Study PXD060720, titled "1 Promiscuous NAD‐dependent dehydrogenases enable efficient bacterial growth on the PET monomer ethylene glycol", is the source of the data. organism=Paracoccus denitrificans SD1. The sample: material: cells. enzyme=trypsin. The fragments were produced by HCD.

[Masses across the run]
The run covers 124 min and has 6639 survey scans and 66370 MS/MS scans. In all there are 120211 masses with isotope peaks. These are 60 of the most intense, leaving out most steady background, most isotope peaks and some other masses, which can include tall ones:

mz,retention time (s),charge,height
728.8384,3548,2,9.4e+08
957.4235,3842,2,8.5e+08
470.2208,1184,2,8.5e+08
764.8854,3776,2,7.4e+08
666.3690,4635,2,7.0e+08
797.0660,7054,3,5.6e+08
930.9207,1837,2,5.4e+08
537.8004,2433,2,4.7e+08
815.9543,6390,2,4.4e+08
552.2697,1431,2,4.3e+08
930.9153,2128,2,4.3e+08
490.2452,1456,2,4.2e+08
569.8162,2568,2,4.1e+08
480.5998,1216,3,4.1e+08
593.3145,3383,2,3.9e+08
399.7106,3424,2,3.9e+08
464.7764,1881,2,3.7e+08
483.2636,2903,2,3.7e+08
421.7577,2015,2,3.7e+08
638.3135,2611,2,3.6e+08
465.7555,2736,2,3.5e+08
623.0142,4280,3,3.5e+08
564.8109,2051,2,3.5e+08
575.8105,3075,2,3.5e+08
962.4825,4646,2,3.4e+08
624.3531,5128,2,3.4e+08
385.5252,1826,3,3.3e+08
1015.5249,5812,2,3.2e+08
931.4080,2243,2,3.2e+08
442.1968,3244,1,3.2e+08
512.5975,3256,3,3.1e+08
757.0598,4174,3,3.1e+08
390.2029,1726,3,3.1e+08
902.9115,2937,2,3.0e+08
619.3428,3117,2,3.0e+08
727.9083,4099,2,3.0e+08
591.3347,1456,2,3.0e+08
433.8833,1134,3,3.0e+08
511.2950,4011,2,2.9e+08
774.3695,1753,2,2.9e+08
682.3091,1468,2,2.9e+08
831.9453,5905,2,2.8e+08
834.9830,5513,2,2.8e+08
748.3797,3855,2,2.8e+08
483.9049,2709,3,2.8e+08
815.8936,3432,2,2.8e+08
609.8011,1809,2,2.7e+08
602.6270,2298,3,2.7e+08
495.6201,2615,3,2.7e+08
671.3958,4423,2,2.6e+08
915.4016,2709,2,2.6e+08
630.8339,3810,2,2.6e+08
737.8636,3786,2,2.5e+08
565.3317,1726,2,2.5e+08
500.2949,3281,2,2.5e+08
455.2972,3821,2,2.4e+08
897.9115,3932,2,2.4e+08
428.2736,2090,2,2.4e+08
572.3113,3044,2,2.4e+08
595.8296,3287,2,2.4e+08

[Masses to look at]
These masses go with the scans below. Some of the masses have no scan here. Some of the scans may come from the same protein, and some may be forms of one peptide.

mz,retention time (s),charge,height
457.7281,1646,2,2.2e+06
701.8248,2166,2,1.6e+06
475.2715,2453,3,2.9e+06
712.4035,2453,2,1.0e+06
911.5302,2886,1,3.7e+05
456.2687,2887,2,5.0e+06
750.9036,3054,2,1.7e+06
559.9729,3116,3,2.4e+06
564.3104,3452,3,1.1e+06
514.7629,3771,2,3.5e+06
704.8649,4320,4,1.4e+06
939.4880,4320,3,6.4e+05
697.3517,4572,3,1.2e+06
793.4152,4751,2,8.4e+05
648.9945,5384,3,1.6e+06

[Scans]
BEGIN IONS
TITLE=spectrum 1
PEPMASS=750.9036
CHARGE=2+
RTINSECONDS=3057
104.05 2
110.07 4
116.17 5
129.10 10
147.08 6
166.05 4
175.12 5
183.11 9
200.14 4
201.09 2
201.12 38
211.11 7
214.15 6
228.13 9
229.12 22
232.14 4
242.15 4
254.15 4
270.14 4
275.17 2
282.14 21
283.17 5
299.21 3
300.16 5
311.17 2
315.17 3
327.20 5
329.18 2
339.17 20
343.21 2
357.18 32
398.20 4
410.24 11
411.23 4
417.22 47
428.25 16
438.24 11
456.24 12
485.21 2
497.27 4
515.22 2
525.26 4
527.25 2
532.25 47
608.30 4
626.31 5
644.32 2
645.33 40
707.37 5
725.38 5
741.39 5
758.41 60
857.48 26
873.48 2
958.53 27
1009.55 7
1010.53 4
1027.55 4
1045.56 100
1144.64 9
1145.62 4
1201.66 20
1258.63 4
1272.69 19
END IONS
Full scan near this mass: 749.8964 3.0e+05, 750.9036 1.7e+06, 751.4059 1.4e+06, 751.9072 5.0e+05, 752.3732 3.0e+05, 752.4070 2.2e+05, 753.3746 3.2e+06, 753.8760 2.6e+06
Peak identities:
175.12,y1
232.14,y2
417.22,y4
532.25,y5
645.33,y6
758.41,y7
857.48,y8
958.53,y9
1045.56,y10
1144.64,y11
1201.66,y12
1272.69,y13
229.12,b2
300.16,b3
357.18,b4
456.24,b5
644.32,b7
515.22,y5-NH3
741.39,y7-NH3
1027.55,y10-H2O
211.11,b2-H2O
282.14,b3-H2O
339.17,b4-H2O
438.24,b5-H2O
525.26,b6-H2O
626.31,b7-H2O
725.38,b8-H2O
201.12,a2
329.18,a4
428.25,a5
228.13,internal-VAG
315.17,internal-AGVS
327.20,internal-VAGV
Likeliest peptide: EVAGVSTVILN(+0.98)GQGR
Assignment confidence: 99%
Other possibilities: none

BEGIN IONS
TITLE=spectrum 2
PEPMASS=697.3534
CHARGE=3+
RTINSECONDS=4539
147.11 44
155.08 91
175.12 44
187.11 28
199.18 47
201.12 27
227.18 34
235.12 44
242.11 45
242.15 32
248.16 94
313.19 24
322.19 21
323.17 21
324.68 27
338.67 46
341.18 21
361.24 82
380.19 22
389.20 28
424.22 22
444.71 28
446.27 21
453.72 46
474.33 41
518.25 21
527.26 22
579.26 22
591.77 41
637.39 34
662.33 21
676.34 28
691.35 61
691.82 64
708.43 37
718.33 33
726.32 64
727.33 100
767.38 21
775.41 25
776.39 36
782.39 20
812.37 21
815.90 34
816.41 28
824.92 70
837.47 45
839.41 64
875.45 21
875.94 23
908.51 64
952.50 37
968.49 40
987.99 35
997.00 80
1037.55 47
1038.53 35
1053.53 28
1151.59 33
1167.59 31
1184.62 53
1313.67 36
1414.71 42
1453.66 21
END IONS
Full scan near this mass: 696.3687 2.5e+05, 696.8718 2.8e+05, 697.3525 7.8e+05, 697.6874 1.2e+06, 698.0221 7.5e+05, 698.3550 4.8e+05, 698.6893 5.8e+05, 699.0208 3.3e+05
Peak identities: no assignments
Likeliest peptide: unknown

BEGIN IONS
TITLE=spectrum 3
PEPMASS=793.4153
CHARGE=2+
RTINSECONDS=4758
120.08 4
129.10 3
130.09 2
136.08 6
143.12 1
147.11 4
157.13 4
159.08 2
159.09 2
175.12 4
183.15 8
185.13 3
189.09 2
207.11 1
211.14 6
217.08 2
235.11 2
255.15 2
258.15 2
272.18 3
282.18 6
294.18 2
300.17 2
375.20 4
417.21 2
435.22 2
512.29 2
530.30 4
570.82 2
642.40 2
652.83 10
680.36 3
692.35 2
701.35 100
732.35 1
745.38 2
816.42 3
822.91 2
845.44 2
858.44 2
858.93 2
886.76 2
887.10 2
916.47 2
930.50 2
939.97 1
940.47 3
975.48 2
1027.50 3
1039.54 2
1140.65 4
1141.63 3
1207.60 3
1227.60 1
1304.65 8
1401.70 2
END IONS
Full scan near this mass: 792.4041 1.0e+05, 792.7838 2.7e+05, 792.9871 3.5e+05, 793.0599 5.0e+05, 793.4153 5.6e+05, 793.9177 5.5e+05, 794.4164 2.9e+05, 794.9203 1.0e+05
Peak identities:
175.12,y1
375.20,y3
732.35,y6
845.44,y7
916.47,y8
1207.60,y11
1304.65,y12
652.83,y12²⁺
1401.70,y13
701.35,y13²⁺
185.13,b2
282.18,b3
692.35,y13-H2O²⁺
157.13,a2
183.15,internal-IP-CO
207.11,internal-SF-CO
211.14,internal-IP
235.11,internal-SF
120.08,Imm-F
Likeliest peptide: AIPPGSFALLEDAER
Assignment confidence: 99%
Other possibilities: none

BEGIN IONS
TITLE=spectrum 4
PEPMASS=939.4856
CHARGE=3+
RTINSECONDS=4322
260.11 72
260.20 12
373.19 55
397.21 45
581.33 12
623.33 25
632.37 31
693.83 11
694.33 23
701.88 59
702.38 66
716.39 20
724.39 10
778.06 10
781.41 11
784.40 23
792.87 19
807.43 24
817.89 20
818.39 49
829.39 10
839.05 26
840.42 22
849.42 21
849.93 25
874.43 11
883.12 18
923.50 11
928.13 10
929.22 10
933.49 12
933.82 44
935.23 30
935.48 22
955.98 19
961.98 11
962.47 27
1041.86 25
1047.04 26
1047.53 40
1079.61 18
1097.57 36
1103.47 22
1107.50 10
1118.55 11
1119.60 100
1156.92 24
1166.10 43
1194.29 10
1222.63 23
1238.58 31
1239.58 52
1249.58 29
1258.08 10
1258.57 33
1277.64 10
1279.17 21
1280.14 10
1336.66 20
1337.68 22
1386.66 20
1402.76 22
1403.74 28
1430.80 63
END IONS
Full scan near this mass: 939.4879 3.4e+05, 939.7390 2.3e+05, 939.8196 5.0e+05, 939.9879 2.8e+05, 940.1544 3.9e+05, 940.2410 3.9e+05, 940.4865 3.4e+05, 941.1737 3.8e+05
Peak identities:
260.20,y2
581.33,y5
1119.60,y10
1430.80,y13
1047.04,y20²⁺
1097.57,y21²⁺
1166.10,y22²⁺
1222.63,y23²⁺
1279.17,y24²⁺
260.11,b2
373.19,b3
623.33,b5
724.39,b6
781.41,b7
1249.58,b12
1386.66,b13
693.83,b13²⁺
792.87,b15²⁺
849.42,b16²⁺
961.98,b18²⁺
1118.55,b21²⁺
840.42,b16-H2O²⁺
933.49,prec-H2O³⁺
933.82,prec-NH3³⁺
Likeliest peptide: MQLLHTGQAGPDHPTLPQLAETGYLK
Assignment confidence: 99%
Other possibilities: none

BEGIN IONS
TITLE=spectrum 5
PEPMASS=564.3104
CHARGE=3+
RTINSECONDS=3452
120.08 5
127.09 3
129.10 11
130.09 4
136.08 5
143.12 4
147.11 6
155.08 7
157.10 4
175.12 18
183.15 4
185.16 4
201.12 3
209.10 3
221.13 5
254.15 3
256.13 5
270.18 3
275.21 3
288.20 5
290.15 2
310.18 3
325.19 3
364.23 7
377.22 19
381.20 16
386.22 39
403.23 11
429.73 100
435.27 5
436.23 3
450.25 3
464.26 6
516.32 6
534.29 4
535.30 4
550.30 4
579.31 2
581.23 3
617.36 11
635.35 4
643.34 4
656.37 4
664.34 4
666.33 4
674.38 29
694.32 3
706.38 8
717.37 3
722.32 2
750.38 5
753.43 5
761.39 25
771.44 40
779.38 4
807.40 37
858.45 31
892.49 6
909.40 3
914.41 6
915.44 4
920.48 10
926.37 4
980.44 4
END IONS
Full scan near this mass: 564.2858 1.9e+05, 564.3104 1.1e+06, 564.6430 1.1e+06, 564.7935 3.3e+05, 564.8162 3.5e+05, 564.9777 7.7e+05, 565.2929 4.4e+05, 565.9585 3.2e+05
Peak identities:
175.12,y1
290.15,y2
403.23,y3
516.32,y4
617.36,y5
674.38,y6
771.44,y7
386.22,y7²⁺
664.34,y13²⁺
364.23,b3
435.27,b4
635.35,b6
750.38,b7
807.40,b8
920.48,b9
656.37,y6-H2O
377.22,y7-H2O²⁺
892.49,a9
127.09,internal-PG-CO
155.08,internal-PG
209.10,internal-HA
256.13,internal-PGT
325.19,internal-GLPG
Likeliest peptide: LIHAEADGLPGTIIDR
Assignment confidence: 99%
Other possibilities: none
Further peaks fit a co-eluting peptide: VGLPPEVFNR, charge 2, m/z 564.31; its peaks: b2 157.10, b3 270.18, y3 436.23, y4 535.30, y6 761.39, y7 858.45

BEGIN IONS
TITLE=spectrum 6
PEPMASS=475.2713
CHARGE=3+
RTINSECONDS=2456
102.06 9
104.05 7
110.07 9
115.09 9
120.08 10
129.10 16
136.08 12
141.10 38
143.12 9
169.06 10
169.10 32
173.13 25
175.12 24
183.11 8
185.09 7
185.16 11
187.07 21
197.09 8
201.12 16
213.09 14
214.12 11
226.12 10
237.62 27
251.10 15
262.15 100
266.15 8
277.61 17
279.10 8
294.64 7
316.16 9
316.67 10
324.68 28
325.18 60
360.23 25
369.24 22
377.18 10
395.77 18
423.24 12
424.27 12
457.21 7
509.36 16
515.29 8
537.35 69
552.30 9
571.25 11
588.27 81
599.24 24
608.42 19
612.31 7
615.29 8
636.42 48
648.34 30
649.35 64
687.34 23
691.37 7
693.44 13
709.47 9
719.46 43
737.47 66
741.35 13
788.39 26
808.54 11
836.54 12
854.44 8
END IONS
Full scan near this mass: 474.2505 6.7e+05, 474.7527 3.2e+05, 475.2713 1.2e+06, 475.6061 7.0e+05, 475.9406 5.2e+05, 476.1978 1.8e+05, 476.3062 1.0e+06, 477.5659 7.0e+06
Peak identities:
175.12,y1
262.15,y2
377.18,y3
237.62,y4²⁺
588.27,y5
294.64,y5²⁺
687.34,y6
788.39,y7
423.24,y12³⁺
537.35,b5
636.42,b6
737.47,b7
369.24,b7²⁺
836.54,b8
457.21,y4-NH3
571.25,y5-NH3
719.46,b7-H2O
360.23,b7-H2O²⁺
509.36,a5
608.42,a6
709.47,a7
808.54,a8
173.13,internal-VT-CO
183.11,internal-VT-H2O
185.09,internal-PD-CO
201.12,internal-VT
213.09,internal-PD
214.12,internal-VN
Likeliest peptide: RPLGLVTVNPDSR
Assignment confidence: 99%
Other possibilities: none

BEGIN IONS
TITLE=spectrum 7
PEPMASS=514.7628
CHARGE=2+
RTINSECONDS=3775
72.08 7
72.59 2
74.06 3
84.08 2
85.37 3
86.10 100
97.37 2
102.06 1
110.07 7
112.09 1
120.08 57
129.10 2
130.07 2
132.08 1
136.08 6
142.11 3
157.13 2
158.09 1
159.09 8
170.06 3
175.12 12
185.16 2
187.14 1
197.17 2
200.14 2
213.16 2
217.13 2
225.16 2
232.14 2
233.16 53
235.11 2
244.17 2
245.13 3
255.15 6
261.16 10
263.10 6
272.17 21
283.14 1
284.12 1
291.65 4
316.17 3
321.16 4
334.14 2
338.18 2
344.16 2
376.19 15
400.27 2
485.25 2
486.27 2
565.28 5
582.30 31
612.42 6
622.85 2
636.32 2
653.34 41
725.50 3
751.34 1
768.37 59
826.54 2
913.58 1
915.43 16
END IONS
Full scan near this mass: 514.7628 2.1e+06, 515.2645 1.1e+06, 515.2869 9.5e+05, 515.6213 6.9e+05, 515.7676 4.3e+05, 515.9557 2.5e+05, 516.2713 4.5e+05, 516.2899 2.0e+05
Peak identities:
175.12,y1
338.18,y2
485.25,y3
582.30,y4
291.65,y4²⁺
653.34,y5
768.37,y6
915.43,y7
261.16,b2
376.19,b3
158.09,y1-NH3
321.16,y2-NH3
565.28,y4-NH3
283.14,y4-NH3²⁺
636.32,y5-NH3
751.34,y6-NH3
233.16,a2
217.13,internal-PF-CO
235.11,internal-FD-CO
245.13,internal-PF
263.10,internal-FD
284.12,internal-DAP
316.17,internal-APF
334.14,internal-FDA
86.10,Imm-L/I
112.09,Imm-R-NH3
120.08,Imm-F
136.08,Imm-Y
Likeliest peptide: LFDAPFYR
Assignment confidence: 99%
Other possibilities: none
Further peaks fit a co-eluting peptide: WLTDDSTLVLKPR, charge 3, m/z 515.29; its peaks: y2 272.17, y3 400.27, y5 612.42, y6 725.50, y8 913.58

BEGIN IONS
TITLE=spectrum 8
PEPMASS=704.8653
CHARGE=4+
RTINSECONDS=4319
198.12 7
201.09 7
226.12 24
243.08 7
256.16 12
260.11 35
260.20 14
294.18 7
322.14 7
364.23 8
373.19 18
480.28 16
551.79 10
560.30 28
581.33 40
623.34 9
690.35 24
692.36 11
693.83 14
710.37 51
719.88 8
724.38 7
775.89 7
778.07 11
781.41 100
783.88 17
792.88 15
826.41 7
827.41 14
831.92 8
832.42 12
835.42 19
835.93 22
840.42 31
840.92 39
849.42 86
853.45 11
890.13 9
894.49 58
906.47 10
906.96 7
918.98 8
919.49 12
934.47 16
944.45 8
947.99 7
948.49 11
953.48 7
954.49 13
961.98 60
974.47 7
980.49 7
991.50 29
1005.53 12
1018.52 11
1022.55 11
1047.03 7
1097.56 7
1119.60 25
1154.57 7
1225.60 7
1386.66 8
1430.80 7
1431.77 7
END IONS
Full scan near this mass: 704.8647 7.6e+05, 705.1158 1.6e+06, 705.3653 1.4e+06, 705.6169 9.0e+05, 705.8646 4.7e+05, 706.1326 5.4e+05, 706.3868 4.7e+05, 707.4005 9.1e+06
Same neutral mass as scan 4, at another charge and at about the same time. Recurring here: scan 4's b16²⁺, b18²⁺, y2, y5, y10, y13, y20²⁺ and y21²⁺.
Peak identities:
260.20,y2
480.28,y4
581.33,y5
710.37,y6
894.49,y8
1022.55,y9
1119.60,y10
560.30,y10²⁺
1430.80,y13
918.98,y17²⁺
954.49,y18²⁺
1047.03,y20²⁺
1097.56,y21²⁺
260.11,b2
373.19,b3
623.34,b5
724.38,b6
781.41,b7
980.49,b9
1386.66,b13
693.83,b13²⁺
792.88,b15²⁺
849.42,b16²⁺
961.98,b18²⁺
1018.52,b19²⁺
692.36,y6-H2O
1005.53,y9-NH3
551.79,y10-NH3²⁺
243.08,b2-NH3
783.88,b15-H2O²⁺
840.42,b16-H2O²⁺
198.12,internal-PQ-CO
201.09,internal-AE
226.12,internal-PQ
322.14,internal-TGY
364.23,internal-LLH
840.92,b16-H2O²⁺+i
Likeliest peptide: MQLLHTGQAGPDHPTLPQLAETGYLK
Assignment confidence: 99%
Other possibilities: none

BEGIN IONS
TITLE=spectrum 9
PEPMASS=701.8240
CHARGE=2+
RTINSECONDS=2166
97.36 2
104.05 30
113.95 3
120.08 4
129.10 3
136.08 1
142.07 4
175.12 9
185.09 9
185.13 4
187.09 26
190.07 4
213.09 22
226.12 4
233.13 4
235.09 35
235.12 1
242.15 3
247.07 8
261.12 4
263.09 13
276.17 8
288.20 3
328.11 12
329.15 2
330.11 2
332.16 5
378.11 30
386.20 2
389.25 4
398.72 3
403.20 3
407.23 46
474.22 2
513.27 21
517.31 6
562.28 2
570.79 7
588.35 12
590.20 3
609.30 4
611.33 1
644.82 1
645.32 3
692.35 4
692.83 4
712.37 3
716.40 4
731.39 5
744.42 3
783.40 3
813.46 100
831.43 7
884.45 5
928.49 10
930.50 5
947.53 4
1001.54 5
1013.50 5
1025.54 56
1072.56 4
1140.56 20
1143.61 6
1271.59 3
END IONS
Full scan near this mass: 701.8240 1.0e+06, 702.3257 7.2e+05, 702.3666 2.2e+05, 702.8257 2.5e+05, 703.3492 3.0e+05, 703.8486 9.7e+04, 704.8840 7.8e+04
Peak identities:
175.12,y1
276.17,y2
389.25,y3
517.31,y4
588.35,y5
716.40,y6
813.46,y7
407.23,y7²⁺
928.49,y8
1025.54,y9
513.27,y9²⁺
1140.56,y10
570.79,y10²⁺
263.09,b2
378.11,b3
590.20,b5
398.72,y7-NH3²⁺
562.28,y10-NH3²⁺
235.09,a2
185.09,internal-DP-CO
213.09,internal-DP
226.12,internal-PQ
242.15,internal-QI
247.07,internal-MD
328.11,internal-DPD
104.05,Imm-M
Likeliest peptide: MMDPDPQAQITR
Assignment confidence: 99%
Other possibilities: none

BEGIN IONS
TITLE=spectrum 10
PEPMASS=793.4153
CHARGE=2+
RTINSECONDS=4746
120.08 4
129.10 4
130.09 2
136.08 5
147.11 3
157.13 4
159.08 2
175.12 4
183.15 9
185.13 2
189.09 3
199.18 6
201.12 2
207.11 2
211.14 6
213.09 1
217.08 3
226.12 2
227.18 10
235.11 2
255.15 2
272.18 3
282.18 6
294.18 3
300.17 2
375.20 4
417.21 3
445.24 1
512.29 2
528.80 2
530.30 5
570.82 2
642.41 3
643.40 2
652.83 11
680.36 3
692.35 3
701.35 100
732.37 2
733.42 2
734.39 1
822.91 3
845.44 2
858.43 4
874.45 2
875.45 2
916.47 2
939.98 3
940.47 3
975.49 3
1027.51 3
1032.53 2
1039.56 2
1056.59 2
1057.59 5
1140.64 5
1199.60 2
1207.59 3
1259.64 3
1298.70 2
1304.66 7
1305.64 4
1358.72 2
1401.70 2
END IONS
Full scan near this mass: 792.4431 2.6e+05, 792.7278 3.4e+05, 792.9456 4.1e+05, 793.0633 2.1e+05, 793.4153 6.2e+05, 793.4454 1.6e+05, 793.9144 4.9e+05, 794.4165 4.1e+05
The same precursor as scan 3 and at about the same time. Shared peaks include scan 3's y3, y7, y8, y11, y12, y12²⁺, y13 and y13²⁺.
Peak identities:
175.12,y1
375.20,y3
845.44,y7
916.47,y8
1207.59,y11
1304.66,y12
652.83,y12²⁺
1401.70,y13
701.35,y13²⁺
185.13,b2
282.18,b3
692.35,y13-H2O²⁺
157.13,a2
183.15,internal-IP-CO
199.18,internal-LL-CO
207.11,internal-SF-CO
211.14,internal-IP
227.18,internal-LL
235.11,internal-SF
120.08,Imm-F
Likeliest peptide: AIPPGSFALLEDAER
Assignment confidence: 99%
Other possibilities: none

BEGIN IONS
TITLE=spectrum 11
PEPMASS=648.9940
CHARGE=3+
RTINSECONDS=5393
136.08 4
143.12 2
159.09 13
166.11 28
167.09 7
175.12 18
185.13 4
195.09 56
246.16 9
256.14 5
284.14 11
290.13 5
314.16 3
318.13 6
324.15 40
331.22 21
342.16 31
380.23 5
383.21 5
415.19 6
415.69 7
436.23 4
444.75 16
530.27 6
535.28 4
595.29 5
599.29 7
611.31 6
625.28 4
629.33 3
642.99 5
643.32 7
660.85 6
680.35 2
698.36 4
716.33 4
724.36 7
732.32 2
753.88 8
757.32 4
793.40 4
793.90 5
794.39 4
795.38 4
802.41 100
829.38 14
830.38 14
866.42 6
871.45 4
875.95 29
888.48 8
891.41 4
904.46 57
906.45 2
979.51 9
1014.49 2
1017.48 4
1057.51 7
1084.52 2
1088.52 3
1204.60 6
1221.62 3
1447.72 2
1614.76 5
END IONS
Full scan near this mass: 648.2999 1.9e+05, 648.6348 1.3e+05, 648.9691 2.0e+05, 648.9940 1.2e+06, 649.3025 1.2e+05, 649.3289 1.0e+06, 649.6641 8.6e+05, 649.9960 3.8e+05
Peak identities:
175.12,y1
331.22,y2
166.11,y2²⁺
380.23,y6²⁺
888.48,y7
444.75,y7²⁺
1221.62,y10
611.31,y10²⁺
660.85,y11²⁺
753.88,y12²⁺
802.41,y13²⁺
535.28,y13³⁺
875.95,y14²⁺
904.46,y15²⁺
195.09,b2
342.16,b3
625.28,b5
724.36,b6
1614.76,b14
629.33,y5-NH3
1204.60,y10-NH3
793.90,y13-NH3²⁺
324.15,b3-H2O
167.09,a2
314.16,a3
642.99,prec-H2O³⁺
643.32,prec-NH3³⁺
256.14,internal-PW-CO
284.14,internal-PW
383.21,internal-PWV
530.27,internal-FPWV
159.09,Imm-W
Likeliest peptide: HGFPWVFADELVTDRR
Assignment confidence: 99%
Other possibilities: none

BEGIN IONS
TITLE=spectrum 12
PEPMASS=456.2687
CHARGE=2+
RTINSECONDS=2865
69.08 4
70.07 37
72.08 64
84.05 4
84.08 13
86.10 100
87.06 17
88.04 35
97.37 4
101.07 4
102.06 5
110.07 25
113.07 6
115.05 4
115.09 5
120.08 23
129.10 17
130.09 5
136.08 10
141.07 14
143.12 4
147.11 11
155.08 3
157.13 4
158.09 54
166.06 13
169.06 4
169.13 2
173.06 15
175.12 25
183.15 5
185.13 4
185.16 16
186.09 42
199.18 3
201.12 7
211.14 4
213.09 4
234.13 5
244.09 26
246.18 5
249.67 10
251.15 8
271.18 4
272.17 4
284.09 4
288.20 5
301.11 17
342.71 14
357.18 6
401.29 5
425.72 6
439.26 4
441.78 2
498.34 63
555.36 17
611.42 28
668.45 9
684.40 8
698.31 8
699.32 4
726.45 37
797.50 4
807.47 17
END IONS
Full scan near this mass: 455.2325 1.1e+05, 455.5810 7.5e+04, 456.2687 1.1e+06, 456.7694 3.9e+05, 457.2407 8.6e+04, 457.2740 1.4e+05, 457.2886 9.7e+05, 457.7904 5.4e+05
Peak identities:
175.12,y1
288.20,y2
401.29,y3
498.34,y4
249.67,y4²⁺
611.42,y5
726.45,y6
186.09,b2
301.11,b3
271.18,y2-NH3
169.06,b2-NH3
284.09,b3-NH3
87.06,a1
158.09,a2
183.15,internal-LP-CO
211.14,internal-LP
70.07,Imm-P
86.10,Imm-L/I
88.04,Imm-D
Likeliest peptide: NADLPIIR
Assignment confidence: 99%
Other possibilities: none
Further peaks fit a co-eluting peptide: DGALVPALR, charge 2, m/z 456.27; its peaks: b2 173.06, b3 244.09, b4 357.18, y5 555.36, y6 668.45

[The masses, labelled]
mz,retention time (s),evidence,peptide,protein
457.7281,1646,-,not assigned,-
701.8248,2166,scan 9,MMDPDPQAQITR,SAM-dependent methyltransferase (A1B3F2)
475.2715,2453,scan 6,RPLGLVTVNPDSR,SAM-dependent methyltransferase (A1B3F2)
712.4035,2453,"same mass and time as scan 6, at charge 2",RPLGLVTVNPDSR,SAM-dependent methyltransferase (A1B3F2)
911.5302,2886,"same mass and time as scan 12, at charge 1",NADLPIIR,SAM-dependent methyltransferase (A1B3F2)
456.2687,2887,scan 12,NADLPIIR,SAM-dependent methyltransferase (A1B3F2)
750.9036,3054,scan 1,EVAGVSTVILN(+0.98)GQGR,SAM-dependent methyltransferase (A1B3F2)
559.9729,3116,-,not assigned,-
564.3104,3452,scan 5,LIHAEADGLPGTIIDR,SAM-dependent methyltransferase (A1B3F2)
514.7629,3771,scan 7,LFDAPFYR,SAM-dependent methyltransferase (A1B3F2)
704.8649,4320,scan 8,MQLLHTGQAGPDHPTLPQLAETGYLK,SAM-dependent methyltransferase (A1B3F2)
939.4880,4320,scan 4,MQLLHTGQAGPDHPTLPQLAETGYLK,SAM-dependent methyltransferase (A1B3F2)
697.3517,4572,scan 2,not assigned,-
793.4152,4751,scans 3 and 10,AIPPGSFALLEDAER,SAM-dependent methyltransferase (A1B3F2)
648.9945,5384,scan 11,HGFPWVFADELVTDRR,SAM-dependent methyltransferase (A1B3F2)

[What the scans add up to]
- Scans 1, 3, 4, 5, 6, 7, 8, 9, 10, 11 and 12: 9 peptides of SAM-dependent methyltransferase (Pden_1954, A1B3F2). These scans cover residues 2-9, 21-36, 39-66, 71-82, 99-122, 149-163 and 365-390 of its 398 residues.